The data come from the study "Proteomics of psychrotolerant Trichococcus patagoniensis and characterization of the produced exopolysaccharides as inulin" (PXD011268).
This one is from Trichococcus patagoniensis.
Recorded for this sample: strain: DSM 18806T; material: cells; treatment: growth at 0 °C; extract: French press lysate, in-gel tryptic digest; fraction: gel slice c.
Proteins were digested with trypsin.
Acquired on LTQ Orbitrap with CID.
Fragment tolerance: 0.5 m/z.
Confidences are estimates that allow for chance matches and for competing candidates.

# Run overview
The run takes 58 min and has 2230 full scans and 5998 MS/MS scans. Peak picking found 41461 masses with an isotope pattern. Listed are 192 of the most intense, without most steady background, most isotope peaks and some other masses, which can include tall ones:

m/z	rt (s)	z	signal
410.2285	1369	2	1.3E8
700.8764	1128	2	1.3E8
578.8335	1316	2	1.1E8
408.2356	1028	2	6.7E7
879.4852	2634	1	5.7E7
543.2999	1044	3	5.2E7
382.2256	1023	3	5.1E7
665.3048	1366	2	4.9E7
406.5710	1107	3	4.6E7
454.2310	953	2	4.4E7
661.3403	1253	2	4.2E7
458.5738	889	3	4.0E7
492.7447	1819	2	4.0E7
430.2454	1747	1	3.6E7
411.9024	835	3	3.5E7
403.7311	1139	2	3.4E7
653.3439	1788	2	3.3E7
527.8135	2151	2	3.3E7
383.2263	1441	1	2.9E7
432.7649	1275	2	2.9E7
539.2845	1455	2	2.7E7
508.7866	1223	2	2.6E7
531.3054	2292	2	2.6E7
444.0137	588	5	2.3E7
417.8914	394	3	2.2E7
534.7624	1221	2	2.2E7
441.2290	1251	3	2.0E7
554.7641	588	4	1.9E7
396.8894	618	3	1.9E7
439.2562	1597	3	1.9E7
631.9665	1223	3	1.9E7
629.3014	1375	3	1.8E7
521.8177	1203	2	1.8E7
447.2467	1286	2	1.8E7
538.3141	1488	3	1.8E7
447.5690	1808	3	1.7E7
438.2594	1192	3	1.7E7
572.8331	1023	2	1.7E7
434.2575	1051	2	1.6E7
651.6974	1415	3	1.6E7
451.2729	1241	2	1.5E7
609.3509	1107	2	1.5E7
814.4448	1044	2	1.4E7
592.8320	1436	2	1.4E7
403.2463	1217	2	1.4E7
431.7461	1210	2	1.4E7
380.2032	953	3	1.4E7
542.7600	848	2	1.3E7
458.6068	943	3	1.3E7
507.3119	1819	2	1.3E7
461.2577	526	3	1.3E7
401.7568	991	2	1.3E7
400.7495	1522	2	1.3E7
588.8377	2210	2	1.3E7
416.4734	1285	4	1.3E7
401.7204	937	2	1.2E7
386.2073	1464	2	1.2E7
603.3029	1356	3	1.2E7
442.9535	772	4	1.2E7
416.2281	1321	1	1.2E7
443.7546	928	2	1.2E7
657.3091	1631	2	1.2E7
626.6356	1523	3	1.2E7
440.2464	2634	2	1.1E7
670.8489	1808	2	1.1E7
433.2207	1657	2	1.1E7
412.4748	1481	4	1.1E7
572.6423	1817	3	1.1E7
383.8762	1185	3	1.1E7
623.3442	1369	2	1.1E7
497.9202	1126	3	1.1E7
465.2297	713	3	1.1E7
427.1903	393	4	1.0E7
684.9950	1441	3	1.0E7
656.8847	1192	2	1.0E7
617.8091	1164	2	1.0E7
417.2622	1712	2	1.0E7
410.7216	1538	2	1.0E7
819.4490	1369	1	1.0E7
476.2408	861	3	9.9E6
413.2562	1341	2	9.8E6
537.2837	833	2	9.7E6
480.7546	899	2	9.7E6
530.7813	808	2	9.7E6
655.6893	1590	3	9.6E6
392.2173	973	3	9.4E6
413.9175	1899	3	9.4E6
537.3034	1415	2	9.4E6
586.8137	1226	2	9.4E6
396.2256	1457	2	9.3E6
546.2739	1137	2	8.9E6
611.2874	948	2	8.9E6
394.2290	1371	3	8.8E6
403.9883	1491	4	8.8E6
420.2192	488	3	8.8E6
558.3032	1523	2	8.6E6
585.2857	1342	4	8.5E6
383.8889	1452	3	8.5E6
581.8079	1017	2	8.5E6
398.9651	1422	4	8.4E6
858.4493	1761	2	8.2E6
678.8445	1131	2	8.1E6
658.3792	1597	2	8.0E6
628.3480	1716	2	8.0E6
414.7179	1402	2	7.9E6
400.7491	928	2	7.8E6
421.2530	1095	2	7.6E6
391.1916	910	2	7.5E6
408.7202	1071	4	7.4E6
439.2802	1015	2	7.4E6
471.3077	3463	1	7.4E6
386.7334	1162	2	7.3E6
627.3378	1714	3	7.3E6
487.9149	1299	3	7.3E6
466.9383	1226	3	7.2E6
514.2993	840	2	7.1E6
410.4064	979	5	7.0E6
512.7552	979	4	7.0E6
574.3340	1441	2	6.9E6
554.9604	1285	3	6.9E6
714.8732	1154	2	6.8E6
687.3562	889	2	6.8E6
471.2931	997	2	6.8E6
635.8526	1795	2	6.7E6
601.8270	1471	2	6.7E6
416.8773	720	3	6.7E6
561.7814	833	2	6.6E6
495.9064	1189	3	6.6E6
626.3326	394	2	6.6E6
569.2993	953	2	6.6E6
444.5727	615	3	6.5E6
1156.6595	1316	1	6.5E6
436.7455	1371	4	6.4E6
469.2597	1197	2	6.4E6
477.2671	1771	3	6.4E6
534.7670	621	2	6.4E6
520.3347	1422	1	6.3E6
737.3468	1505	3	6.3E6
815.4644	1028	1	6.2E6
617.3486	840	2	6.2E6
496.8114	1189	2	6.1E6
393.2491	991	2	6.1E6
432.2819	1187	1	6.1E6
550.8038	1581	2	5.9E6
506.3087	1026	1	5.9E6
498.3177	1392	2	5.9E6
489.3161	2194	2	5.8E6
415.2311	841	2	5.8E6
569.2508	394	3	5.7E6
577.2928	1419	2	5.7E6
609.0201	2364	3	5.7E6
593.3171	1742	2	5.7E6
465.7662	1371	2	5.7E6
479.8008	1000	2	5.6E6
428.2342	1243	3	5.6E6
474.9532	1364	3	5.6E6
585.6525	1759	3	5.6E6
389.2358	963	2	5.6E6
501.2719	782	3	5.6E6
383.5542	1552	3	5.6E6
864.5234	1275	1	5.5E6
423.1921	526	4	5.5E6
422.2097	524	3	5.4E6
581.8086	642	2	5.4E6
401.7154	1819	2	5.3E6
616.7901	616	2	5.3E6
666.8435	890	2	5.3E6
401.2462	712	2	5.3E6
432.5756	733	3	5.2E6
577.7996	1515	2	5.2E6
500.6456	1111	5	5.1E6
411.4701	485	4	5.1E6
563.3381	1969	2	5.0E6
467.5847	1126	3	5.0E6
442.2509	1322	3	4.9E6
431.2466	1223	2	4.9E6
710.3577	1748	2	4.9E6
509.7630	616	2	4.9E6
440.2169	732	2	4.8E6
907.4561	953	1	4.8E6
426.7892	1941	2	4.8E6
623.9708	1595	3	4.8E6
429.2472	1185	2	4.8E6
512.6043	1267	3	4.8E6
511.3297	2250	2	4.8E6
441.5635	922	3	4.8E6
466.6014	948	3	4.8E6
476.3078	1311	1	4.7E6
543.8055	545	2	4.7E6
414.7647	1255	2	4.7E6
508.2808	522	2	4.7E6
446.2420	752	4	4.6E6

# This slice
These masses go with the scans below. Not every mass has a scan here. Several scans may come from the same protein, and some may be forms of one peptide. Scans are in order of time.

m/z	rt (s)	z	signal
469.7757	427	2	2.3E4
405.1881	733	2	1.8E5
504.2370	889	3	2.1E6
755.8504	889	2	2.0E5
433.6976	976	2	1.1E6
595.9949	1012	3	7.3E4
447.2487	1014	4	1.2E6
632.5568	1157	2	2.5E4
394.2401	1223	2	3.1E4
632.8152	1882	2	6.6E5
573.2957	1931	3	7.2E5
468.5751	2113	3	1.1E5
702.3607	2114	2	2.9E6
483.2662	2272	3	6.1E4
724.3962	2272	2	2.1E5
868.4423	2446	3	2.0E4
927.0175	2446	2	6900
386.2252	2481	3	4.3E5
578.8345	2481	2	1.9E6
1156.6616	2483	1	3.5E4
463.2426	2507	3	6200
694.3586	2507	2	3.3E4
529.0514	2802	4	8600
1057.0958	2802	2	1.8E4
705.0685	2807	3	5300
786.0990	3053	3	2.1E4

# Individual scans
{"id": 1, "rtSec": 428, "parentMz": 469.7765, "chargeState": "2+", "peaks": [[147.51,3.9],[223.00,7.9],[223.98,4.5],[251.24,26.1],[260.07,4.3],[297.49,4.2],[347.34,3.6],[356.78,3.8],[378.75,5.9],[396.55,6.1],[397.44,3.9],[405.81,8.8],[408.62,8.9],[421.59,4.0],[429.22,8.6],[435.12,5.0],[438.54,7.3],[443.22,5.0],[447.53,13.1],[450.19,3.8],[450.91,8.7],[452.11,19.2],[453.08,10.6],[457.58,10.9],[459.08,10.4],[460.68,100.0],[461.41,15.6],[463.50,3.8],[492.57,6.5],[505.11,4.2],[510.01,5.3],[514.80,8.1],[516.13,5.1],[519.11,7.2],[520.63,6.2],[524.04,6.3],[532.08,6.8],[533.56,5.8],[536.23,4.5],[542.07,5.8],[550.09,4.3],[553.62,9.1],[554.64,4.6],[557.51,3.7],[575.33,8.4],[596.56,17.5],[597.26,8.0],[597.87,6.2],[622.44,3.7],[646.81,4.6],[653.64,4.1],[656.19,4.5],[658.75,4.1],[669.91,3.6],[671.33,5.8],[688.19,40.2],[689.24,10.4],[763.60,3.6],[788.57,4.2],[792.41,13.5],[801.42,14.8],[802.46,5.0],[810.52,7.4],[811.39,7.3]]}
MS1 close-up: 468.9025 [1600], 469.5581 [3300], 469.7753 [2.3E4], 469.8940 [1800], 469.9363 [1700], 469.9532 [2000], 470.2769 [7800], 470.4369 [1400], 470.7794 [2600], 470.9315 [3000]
Fragment matches: 575.33: y5; 688.19: y6; 801.42: y7; 251.24: b2; 792.41: b7; 443.22: y4-H2O; 671.33: y6-NH3; 460.68: precursor-H2O 2+; 689.24: y6 13C; 802.46: y7 13C
Proposed sequence: HLLNKADK
Certainty: 98%
Alternatives: none in contention
Source protein: Phosphoglycerate kinase (pgk, A0A2T5IN96)

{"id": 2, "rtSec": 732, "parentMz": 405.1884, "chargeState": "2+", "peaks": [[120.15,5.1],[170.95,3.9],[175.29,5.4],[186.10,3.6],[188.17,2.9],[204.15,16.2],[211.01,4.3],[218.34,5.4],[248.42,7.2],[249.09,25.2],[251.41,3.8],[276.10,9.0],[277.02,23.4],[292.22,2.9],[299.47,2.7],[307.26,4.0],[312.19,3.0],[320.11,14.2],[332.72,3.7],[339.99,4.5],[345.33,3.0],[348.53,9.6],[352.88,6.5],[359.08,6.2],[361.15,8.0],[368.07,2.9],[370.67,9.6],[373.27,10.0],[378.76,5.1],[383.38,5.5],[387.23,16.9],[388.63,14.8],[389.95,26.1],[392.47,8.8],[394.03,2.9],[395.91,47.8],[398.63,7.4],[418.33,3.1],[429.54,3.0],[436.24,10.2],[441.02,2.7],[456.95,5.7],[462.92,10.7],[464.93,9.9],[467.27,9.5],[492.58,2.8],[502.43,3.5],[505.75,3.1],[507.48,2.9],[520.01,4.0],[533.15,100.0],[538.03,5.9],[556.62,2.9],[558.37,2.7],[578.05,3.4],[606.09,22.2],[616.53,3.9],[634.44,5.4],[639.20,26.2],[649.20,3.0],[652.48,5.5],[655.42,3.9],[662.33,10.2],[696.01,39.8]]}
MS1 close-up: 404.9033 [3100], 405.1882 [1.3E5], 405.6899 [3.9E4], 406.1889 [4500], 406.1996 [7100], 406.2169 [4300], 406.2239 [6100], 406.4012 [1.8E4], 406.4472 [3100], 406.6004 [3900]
Fragment matches: 204.15: y2; 418.33: y4; 533.15: y5; 662.33: y6; 277.02: b2; 606.09: b5; 186.10: y2-H2O; 249.09: a2; 395.91: precursor-H2O 2+
Proposed sequence: FEDVDGK
Certainty: 85%
Alternatives: other (confidence 15%)
Source protein: Phosphoglycerate kinase (pgk, A0A2T5IN96)

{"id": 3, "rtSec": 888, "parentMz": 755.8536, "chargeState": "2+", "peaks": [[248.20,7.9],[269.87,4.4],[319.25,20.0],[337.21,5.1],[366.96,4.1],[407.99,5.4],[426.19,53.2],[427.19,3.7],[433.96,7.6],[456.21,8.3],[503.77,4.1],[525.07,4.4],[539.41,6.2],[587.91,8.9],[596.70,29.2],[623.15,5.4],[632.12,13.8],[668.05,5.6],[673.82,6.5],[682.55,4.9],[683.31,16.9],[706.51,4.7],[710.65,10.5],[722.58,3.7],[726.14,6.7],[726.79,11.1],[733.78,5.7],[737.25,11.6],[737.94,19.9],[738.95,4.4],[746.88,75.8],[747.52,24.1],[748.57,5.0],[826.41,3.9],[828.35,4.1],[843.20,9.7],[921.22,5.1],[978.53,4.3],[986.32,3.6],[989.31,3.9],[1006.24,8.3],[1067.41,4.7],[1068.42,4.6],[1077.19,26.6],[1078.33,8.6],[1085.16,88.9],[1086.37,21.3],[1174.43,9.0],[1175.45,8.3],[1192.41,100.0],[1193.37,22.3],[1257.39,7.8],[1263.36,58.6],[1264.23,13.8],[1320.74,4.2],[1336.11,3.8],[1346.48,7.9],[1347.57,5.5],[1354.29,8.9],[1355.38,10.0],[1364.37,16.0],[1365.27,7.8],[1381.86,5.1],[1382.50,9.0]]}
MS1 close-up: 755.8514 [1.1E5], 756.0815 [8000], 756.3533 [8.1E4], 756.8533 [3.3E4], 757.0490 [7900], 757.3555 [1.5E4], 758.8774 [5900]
Fragment matches: 248.20: y2; 319.25: y3; 433.96: y4; 668.05: y6; 828.35: y7; 986.32: y9; 1085.16: y10; 1257.39: y12; 1354.29: y13; 426.19: b4; 525.07: b5; 683.31: b7; 843.20: b8; 1006.24: b9; 1077.19: b10; 1192.41: b11; 596.70: b11 2+; 1263.36: b12; 632.12: b12 2+; 1364.37: b13; 456.21: y8-H2O 2+; 1067.41: y10-H2O; 407.99: b4-H2O; 989.31: b9-NH3; 1174.43: b11-H2O; 1346.48: b13-H2O; 746.88: precursor-H2O 2+; 747.52: precursor-NH3 2+; 427.19: b4 13C; 1078.33: b10 13C; 1175.45: b11-H2O 13C; 1193.37: b11 13C; 1264.23: b12 13C; 1347.57: b13-H2O 13C; 1365.27: b13 13C
Proposed sequence: RPGDVGTC[Carbamidomethyl]YADATK
Certainty: 99%
Alternatives: none in contention
Source protein: UDP-glucose 4-epimerase (C8U37_102143, A0A2T5IQG9)

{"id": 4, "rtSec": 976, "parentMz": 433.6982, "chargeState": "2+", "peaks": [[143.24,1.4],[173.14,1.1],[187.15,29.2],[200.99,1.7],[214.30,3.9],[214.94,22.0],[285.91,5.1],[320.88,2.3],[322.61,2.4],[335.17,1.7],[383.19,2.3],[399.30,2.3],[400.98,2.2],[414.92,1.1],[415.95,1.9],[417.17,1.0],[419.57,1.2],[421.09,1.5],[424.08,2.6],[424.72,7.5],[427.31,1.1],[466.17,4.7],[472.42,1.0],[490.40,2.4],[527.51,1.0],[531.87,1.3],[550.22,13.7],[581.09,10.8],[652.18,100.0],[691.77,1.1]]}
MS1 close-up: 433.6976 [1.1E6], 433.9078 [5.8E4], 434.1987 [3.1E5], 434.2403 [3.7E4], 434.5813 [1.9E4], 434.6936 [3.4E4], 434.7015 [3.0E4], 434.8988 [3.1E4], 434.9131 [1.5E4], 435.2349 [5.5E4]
Fragment matches: 466.17: y3; 581.09: y4; 652.18: y5; 214.94: b2; 285.91: b3; 400.98: b4; 187.15: a2; 424.72: precursor-H2O 2+
Proposed sequence: TLADMC[Carbamidomethyl]R
Certainty: 99%
Alternatives: none in contention
Source protein: UDP-glucose 4-epimerase (C8U37_102143, A0A2T5IQG9)

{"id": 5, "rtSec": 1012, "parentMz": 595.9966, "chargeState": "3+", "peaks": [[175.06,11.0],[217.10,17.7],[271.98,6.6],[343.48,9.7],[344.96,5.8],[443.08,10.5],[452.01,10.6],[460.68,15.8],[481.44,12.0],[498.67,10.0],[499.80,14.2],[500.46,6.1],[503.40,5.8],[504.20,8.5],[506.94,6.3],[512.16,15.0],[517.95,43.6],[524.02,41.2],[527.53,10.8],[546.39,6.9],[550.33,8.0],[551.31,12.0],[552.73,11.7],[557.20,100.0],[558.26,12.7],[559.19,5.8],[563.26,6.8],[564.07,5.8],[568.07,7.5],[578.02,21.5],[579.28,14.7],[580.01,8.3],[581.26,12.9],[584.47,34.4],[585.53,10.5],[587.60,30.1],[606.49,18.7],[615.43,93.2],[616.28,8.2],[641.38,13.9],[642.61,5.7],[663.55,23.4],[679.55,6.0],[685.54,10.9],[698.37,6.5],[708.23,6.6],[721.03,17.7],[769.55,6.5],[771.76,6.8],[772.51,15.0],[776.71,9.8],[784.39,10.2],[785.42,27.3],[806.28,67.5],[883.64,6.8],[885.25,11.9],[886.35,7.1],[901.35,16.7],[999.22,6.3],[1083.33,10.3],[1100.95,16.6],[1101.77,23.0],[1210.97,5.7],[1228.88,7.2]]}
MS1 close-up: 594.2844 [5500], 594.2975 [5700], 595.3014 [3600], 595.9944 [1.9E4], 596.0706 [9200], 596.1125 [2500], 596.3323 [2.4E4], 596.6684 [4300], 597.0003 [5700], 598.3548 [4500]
Fragment matches: 175.06: y1; 557.20: y5; 685.54: y6; 343.48: y6 2+; 663.55: y12 2+; 721.03: y13 2+; 785.42: y14 2+; 524.02: y14 3+; 217.10: b2; 901.35: b8; 551.31: b10 2+; 615.43: b11 2+; 806.28: b15 2+; 271.98: y2-H2O; 606.49: b11-H2O 2+; 499.80: y9 2+ or b14 3+; 558.26: y5 13C
Proposed sequence: TDEDKAKLSLKPVADR
Certainty: 99%
Alternatives: none in contention
Source protein: Phosphoglycerate kinase (pgk, A0A2T5IN96)

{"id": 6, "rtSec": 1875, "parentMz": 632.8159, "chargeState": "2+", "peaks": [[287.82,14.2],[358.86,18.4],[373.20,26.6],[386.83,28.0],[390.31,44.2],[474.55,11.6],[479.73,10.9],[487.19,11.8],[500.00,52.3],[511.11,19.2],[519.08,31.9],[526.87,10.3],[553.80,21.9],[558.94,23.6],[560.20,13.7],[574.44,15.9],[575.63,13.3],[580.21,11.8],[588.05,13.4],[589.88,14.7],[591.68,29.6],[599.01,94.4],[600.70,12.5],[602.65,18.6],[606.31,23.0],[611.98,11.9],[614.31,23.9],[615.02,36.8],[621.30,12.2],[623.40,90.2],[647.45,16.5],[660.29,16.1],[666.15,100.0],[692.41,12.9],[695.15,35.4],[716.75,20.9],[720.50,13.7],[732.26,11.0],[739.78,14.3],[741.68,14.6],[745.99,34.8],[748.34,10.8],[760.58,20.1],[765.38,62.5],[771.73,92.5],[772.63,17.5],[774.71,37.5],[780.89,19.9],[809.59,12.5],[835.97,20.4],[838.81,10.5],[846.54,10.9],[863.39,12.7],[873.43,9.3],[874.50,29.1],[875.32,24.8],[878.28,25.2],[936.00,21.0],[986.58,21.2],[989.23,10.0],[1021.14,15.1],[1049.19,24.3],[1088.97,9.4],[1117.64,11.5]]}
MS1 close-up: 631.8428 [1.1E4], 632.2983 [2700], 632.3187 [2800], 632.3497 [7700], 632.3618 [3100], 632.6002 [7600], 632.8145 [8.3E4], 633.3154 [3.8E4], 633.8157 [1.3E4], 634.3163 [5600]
Fragment matches: 390.31: y3; 519.08: y4; 666.15: y5; 765.38: y6; 878.28: y7; 287.82: b3; 386.83: b4; 500.00: b5; 599.01: b6; 745.99: b7; 989.23: b9; 623.40: precursor-H2O 2+
Proposed sequence: DGDVLVFENTR
Certainty: 99%
Alternatives: none in contention
Source protein: Phosphoglycerate kinase (pgk, A0A2T5IN96)

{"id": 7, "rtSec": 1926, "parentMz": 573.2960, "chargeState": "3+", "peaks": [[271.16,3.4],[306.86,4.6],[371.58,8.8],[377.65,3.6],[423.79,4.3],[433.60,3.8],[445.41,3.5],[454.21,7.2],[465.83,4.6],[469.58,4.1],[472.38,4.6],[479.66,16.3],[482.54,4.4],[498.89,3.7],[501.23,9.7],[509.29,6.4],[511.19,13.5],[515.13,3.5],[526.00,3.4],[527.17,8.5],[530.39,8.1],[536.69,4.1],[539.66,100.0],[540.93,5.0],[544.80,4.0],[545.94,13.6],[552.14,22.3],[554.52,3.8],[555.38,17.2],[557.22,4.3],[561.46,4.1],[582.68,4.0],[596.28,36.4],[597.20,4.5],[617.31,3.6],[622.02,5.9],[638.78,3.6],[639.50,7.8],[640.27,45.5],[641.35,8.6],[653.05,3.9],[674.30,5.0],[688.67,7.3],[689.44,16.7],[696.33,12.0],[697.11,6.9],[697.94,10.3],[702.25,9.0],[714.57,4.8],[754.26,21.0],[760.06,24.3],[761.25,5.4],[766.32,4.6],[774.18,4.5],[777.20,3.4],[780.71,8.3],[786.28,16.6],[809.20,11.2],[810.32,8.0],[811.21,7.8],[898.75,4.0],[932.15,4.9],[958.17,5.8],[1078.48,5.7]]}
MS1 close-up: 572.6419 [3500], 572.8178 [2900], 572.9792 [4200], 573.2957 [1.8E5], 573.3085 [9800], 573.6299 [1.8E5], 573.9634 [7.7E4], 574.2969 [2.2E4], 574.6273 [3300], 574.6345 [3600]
Fragment matches: 526.00: y4; 689.44: y5; 760.06: y6; 482.54: y8 2+; 511.19: y9 2+; 1078.48: y10; 539.66: y10 2+; 596.28: y11 2+; 702.25: y13 2+; 766.32: y14 2+; 527.17: b5; 640.27: b6; 754.26: b8; 377.65: b8 2+; 479.66: b10 2+; 515.13: b11 2+; 786.28: b15 2+; 641.35: b6 13C; 761.25: y6 13C
Proposed sequence: ADKVLIGGGM[Oxidation]AYTFMK
Certainty: 99%
Alternatives: none in contention
Source protein: Phosphoglycerate kinase (pgk, A0A2T5IN96)

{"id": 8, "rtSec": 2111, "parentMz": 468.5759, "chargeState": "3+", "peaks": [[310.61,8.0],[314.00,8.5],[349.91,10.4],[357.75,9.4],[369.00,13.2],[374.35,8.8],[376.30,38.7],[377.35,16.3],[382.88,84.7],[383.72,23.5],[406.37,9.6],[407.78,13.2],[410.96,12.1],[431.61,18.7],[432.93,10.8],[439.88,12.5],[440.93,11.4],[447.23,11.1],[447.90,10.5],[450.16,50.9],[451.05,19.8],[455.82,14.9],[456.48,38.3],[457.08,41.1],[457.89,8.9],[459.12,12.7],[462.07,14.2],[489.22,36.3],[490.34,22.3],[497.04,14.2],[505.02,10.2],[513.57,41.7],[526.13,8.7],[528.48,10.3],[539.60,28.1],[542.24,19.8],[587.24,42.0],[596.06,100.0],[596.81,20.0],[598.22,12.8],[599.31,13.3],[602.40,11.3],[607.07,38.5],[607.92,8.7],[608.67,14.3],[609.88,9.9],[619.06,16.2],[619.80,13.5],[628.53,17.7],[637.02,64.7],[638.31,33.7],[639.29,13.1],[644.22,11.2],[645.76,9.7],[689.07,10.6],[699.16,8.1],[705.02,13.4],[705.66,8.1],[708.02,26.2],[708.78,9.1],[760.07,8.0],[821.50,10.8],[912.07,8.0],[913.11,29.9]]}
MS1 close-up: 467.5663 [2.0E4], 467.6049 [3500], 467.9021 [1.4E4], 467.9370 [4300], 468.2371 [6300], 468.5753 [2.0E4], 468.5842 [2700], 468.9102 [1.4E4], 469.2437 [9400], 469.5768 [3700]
Fragment matches: 542.24: y4; 596.06: y11 2+; 628.53: b7
Proposed sequence: VLIGGGMAYTFM[Oxidation]K
Certainty: 90%
Alternatives: VLIGGGM[Oxidation]AYTFMK (confidence 5%)
Positional isomers that this scan does not fully resolve.
Source protein: Phosphoglycerate kinase (pgk, A0A2T5IN96)

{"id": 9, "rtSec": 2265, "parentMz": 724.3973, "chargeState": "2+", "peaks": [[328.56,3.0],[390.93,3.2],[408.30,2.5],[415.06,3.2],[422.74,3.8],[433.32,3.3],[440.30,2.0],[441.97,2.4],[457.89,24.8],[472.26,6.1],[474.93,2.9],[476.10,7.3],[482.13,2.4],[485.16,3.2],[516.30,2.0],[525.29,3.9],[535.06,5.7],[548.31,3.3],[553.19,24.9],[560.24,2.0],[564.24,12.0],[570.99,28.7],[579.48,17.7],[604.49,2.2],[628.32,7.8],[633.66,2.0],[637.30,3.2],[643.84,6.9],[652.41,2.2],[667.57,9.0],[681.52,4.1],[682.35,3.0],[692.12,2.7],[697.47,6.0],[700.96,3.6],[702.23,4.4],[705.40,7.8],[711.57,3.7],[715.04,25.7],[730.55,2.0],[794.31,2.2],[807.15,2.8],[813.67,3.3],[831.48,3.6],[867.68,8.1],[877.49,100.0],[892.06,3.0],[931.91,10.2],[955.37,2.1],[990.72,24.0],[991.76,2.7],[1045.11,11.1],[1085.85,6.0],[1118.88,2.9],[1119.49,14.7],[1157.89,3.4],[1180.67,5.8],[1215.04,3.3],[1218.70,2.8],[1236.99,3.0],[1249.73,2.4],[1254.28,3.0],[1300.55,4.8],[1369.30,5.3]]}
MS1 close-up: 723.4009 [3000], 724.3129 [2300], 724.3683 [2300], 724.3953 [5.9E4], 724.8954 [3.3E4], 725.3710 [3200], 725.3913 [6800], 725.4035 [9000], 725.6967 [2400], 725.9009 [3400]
Fragment matches: 516.30: y4; 877.49: y7; 1119.49: y9; 560.24: y9 2+; 457.89: b5; 570.99: b6; 1045.11: b10; 553.19: b6-H2O; 715.04: precursor-H2O 2+
Proposed sequence: ATGVEIPYTIIDR
Certainty: 99%
Alternatives: none in contention
Source protein: UDP-glucose 4-epimerase (C8U37_102143, A0A2T5IQG9)

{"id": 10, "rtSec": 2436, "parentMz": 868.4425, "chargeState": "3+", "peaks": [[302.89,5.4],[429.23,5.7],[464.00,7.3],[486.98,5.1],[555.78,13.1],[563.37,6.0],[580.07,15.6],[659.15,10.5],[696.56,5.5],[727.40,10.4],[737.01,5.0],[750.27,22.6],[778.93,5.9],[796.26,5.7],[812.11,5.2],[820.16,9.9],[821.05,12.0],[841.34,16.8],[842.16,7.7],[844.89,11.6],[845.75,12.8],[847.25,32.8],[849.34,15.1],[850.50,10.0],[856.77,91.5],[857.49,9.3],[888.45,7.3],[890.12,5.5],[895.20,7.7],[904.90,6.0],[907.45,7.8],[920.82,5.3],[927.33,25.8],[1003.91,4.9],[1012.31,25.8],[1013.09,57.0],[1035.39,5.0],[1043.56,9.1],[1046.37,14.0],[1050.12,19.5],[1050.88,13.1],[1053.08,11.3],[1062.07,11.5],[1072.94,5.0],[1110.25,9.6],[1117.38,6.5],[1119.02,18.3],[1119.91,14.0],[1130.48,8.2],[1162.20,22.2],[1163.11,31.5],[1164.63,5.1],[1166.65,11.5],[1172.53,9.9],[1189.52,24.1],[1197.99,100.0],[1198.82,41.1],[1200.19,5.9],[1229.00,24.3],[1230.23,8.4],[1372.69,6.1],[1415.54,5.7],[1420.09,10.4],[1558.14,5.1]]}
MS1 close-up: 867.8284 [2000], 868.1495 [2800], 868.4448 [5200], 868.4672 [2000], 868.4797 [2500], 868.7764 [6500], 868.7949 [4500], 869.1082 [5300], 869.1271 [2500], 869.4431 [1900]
Fragment matches: 555.78: y9 2+; 927.33: y17 2+; 1012.31: y19 2+; 1062.07: y20 2+; 1119.02: y21 2+; 1162.20: y22 2+; 1197.99: y23 2+; 844.89: y24 3+; 580.07: b6; 750.27: b8; 821.05: b9; 849.34: b18 2+; 1172.53: b23 2+; 1229.00: b24 2+; 888.45: y7-H2O; 464.00: b5-NH3; 1117.38: b12-H2O; 1110.25: y9 or y21-H2O 2+
Proposed sequence: AHASNVGIASNLESAAGFLM[Oxidation]EKEIK
Certainty: 99%
Alternatives: none in contention
Source protein: Phosphoglycerate kinase (pgk, A0A2T5IN96)

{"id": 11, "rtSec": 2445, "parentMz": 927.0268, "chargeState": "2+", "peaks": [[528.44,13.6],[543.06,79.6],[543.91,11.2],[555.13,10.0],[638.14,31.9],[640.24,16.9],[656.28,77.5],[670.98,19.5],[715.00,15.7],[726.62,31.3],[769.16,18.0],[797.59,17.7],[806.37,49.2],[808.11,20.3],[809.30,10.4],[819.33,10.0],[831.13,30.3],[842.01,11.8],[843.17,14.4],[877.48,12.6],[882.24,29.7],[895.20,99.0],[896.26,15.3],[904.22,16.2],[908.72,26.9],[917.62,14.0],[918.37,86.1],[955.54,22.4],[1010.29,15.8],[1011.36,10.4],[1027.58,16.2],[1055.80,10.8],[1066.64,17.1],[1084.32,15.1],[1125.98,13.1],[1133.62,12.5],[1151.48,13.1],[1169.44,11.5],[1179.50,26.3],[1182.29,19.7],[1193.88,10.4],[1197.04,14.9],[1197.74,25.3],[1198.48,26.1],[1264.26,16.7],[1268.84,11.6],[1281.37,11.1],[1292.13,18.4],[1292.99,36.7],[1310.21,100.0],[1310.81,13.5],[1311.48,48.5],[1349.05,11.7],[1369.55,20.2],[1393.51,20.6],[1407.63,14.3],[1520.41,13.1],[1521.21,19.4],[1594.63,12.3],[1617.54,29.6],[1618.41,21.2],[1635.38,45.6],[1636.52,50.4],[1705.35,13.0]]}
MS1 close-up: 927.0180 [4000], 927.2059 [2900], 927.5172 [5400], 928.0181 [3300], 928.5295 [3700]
Fragment matches: 543.06: y5; 656.28: y6; 769.16: y7; 882.24: y8; 1010.29: y9; 1182.29: y11; 806.37: y15 2+; 670.98: b6; 843.17: b8; 1084.32: b10; 1407.63: b13; 1520.41: b14; 638.14: y6-H2O; 1179.50: b11-H2O; 1617.54: b15-H2O; 917.62: precursor-H2O 2+; 543.91: y5 13C; 1011.36: y9 13C; 1618.41: b15-H2O 13C
Proposed sequence: ELLES[Formyl]AGDKLILPIDAK
Certainty: 65%
Alternatives: other (confidence 35%)
Source protein: Phosphoglycerate kinase (pgk, A0A2T5IN96), if the peptide is right

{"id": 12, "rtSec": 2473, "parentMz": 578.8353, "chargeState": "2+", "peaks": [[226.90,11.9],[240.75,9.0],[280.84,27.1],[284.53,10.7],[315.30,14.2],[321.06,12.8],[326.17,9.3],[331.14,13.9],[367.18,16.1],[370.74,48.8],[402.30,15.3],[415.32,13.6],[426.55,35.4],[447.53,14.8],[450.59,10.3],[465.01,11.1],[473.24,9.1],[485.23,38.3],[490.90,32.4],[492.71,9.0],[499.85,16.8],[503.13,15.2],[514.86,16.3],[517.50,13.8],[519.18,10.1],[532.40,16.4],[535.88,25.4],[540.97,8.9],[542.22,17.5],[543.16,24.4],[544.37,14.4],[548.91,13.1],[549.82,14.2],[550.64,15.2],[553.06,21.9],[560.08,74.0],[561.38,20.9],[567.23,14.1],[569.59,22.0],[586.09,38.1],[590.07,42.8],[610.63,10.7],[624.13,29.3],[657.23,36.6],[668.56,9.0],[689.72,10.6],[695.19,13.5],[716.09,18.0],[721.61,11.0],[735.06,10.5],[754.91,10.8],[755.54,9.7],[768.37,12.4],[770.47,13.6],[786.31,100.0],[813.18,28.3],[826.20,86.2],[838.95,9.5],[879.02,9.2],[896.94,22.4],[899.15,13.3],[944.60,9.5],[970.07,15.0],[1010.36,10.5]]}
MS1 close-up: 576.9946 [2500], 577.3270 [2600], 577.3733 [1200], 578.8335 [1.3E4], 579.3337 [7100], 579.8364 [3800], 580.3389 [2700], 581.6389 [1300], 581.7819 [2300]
Fragment matches: 331.14: y3; 586.09: y6; 657.23: y7; 786.31: y8; 899.15: y9; 370.74: b4; 499.85: b5; 826.20: b9; 1010.36: b11; 553.06: b6-H2O; 624.13: b7-H2O; 569.59: precursor-H2O 2+
Proposed sequence: GEALEAAIAALK
Certainty: 99%
Alternatives: none in contention
Source protein: Phosphoglycerate kinase (pgk, A0A2T5IN96)

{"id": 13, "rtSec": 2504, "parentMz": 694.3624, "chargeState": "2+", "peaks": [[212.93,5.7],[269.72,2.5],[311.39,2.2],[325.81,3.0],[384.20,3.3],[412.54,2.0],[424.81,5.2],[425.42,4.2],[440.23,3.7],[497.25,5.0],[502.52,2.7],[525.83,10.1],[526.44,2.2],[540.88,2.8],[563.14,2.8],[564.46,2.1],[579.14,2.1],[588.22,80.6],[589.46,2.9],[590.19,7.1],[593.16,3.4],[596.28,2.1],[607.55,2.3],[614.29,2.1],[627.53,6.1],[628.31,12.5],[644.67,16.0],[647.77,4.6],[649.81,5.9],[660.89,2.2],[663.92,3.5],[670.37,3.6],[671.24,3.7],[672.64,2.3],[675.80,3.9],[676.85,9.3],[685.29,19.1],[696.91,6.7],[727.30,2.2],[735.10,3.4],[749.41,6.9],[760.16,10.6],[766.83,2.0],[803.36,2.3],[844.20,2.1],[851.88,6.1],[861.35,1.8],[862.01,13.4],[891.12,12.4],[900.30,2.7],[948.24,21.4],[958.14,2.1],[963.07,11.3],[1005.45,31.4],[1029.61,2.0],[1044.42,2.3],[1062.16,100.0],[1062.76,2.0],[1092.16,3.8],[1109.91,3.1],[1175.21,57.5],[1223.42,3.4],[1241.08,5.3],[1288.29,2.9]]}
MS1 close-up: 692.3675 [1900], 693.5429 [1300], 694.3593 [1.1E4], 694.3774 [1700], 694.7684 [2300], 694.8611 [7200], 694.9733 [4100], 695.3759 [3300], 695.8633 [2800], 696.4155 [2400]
Compared with scan 8, the neutral mass is about 16.00 Da lighter. Recurring here: that scan's b7. Shifted by that mass, divided by the ion's charge: that scan's y4 to 525.83, y11 2+ to 588.22.
Fragment matches: 424.81: y3; 525.83: y4; 760.16: y6; 891.12: y7; 948.24: y8; 1005.45: y9; 1062.16: y10; 1175.21: y11; 588.22: y11 2+; 1288.29: y12; 644.67: y12 2+; 212.93: b2; 628.31: b7; 862.01: b9; 963.07: b10; 844.20: b9-H2O; 1092.16: b11-H2O; 1223.42: b12-H2O; 685.29: precursor-H2O 2+
Proposed sequence: VLIGGGMAYTFMK
Certainty: 99%
Alternatives: none in contention
Source protein: Phosphoglycerate kinase (pgk, A0A2T5IN96)

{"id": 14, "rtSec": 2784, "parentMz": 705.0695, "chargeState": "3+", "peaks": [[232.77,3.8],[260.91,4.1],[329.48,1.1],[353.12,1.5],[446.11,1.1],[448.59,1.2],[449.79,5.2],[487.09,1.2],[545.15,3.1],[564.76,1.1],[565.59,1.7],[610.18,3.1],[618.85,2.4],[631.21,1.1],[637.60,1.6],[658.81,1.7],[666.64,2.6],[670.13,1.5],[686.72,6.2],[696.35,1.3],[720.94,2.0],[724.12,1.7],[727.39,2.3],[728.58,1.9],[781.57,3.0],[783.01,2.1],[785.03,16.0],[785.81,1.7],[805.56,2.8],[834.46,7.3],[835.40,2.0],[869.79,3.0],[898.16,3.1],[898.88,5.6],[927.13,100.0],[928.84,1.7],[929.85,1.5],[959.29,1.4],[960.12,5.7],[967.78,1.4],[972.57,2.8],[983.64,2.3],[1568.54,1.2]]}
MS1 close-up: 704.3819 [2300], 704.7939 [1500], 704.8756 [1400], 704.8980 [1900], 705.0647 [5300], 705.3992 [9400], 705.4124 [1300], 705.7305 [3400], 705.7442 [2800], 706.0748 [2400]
Fragment matches: 972.57: y10; 727.39: y14 2+; 785.03: y15 2+; 834.46: y16 2+; 869.79: y17 2+; 898.88: y18 2+; 927.13: y19 2+; 983.64: y20 2+; 260.91: b2; 545.15: b6
Proposed sequence: FIGGAVDEPVRPFVAILGGAK
Certainty: 99%
Alternatives: none in contention
Source protein: Phosphoglycerate kinase (pgk, A0A2T5IN96)

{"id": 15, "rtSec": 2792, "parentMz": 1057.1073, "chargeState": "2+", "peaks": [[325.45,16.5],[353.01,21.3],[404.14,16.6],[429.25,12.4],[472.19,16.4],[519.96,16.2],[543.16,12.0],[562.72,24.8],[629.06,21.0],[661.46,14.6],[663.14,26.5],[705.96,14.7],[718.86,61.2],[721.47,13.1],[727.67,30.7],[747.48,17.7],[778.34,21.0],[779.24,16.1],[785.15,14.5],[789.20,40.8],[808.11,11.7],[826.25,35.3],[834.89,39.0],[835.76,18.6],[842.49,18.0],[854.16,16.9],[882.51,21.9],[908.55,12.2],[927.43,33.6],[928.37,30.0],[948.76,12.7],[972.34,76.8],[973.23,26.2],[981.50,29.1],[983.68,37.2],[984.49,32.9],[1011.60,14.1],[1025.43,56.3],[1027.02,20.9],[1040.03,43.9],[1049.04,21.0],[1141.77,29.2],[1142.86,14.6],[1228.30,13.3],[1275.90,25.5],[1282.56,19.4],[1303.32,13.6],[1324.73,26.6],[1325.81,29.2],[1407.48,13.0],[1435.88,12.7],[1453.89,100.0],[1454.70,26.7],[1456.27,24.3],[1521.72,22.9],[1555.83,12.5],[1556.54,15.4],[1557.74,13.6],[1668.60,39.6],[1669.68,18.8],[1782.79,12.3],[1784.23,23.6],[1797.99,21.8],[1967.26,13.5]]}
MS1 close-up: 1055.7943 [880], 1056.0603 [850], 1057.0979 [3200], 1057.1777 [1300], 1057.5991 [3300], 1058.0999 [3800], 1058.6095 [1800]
The same neutral mass as scan 14, in a different charge state and at about the same time. Shared peaks include scan 14's y10, y14 2+, y15 2+, y19 2+ and y20 2+.
Fragment matches: 629.06: y7; 972.34: y10; 1324.73: y13; 663.14: y13 2+; 1453.89: y14; 727.67: y14 2+; 785.15: y15 2+; 927.43: y19 2+; 983.68: y20 2+; 789.20: b8; 1555.83: b15; 778.34: b15 2+; 1668.60: b16; 834.89: b16 2+ or y16 2+; 973.23: y10 13C; 1454.70: y14 13C; 1669.68: b16 13C
Proposed sequence: FIGGAVDEPVRPFVAILGGAK
Certainty: 90%
Alternatives: none in contention
Source protein: Phosphoglycerate kinase (pgk, A0A2T5IN96)

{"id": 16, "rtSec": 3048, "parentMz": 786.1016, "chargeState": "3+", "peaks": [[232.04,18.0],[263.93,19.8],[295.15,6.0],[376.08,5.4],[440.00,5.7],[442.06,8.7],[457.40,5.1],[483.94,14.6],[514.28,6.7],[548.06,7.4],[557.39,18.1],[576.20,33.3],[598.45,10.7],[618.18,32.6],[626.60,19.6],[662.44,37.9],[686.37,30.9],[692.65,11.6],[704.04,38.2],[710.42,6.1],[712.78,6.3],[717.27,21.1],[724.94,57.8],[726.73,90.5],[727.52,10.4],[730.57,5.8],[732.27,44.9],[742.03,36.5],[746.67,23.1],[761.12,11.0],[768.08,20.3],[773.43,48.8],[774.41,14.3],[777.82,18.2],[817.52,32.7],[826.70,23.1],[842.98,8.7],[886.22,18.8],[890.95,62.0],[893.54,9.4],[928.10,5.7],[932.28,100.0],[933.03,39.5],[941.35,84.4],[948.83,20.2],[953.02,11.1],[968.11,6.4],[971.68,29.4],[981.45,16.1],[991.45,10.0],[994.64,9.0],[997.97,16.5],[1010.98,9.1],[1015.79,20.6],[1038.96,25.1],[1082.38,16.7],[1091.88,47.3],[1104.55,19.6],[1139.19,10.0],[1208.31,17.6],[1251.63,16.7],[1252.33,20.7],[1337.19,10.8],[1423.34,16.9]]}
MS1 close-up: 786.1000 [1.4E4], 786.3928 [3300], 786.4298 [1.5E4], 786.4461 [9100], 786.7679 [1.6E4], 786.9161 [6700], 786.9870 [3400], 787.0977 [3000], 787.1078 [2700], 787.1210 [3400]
Fragment matches: 376.08: y3; 576.20: y5; 704.04: y6; 1104.55: y10; 686.37: y20 3+; 483.94: b5; 1082.38: b11; 1252.33: b13; 626.60: b13 2+; 662.44: b14 2+; 726.73: b15 2+; 826.70: b17 2+; 890.95: b18 2+; 941.35: b19 2+; 991.45: b20 2+; 1091.88: b22 2+; 692.65: y13-H2O 2+; 777.82: y15-H2O 2+; 932.28: b19-H2O 2+; 1038.96: b21-H2O 2+; 886.22: y17 2+ or y8-H2O
Proposed sequence: GIELATQAAVKGLAEISQTVNSR
Certainty: 99%
Alternatives: none in contention
Source protein: Chaperonin GroEL (groEL, A0A2T5I8C0)

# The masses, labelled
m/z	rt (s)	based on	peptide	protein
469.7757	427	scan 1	HLLNKADK	pgk
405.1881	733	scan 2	FEDVDGK	pgk
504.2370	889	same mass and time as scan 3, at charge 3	RPGDVGTC[Carbamidomethyl]YADATK	UDP-glucose 4-epimerase (A0A2T5IQG9)
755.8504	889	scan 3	RPGDVGTC[Carbamidomethyl]YADATK	UDP-glucose 4-epimerase (A0A2T5IQG9)
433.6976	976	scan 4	TLADMC[Carbamidomethyl]R	UDP-glucose 4-epimerase (A0A2T5IQG9)
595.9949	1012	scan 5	TDEDKAKLSLKPVADR	pgk
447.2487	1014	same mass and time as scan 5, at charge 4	TDEDKAKLSLKPVADR	pgk
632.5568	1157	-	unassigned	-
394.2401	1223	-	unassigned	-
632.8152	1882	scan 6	DGDVLVFENTR	pgk
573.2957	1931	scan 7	ADKVLIGGGM[Oxidation]AYTFMK	pgk
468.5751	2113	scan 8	VLIGGGMAYTFM[Oxidation]K (site uncertain)	pgk
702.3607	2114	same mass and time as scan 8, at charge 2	VLIGGGMAYTFM[Oxidation]K (site uncertain)	pgk
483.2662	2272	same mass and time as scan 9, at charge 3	ATGVEIPYTIIDR	UDP-glucose 4-epimerase (A0A2T5IQG9)
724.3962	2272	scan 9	ATGVEIPYTIIDR	UDP-glucose 4-epimerase (A0A2T5IQG9)
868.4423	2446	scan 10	AHASNVGIASNLESAAGFLM[Oxidation]EKEIK	pgk
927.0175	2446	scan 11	ELLES[Formyl]AGDKLILPIDAK (uncertain)	pgk, if the peptide is right
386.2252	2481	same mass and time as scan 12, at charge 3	GEALEAAIAALK	pgk
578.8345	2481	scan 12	GEALEAAIAALK	pgk
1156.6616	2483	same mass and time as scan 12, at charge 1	GEALEAAIAALK	pgk
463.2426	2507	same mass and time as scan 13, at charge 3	VLIGGGMAYTFMK	pgk
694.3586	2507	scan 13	VLIGGGMAYTFMK	pgk
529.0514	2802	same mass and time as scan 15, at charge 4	FIGGAVDEPVRPFVAILGGAK	pgk
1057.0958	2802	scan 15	FIGGAVDEPVRPFVAILGGAK	pgk
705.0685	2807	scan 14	FIGGAVDEPVRPFVAILGGAK	pgk
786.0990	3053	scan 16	GIELATQAAVKGLAEISQTVNSR	groEL

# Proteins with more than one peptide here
- Scans 1, 2, 5, 6, 7, 8, 10, 12, 13, 14 and 15: 9 peptides of Phosphoglycerate kinase (pgk, A0A2T5IN96). These scans cover residues 65-80, 97-126, 157-202 and 212-232 of its 396 residues. Scan 11 may belong here too.
- Scans 3, 4 and 9: 3 peptides of UDP-glucose 4-epimerase (C8U37_102143, A0A2T5IQG9). These scans cover residues 278-304 and 316-322 of its 337 residues.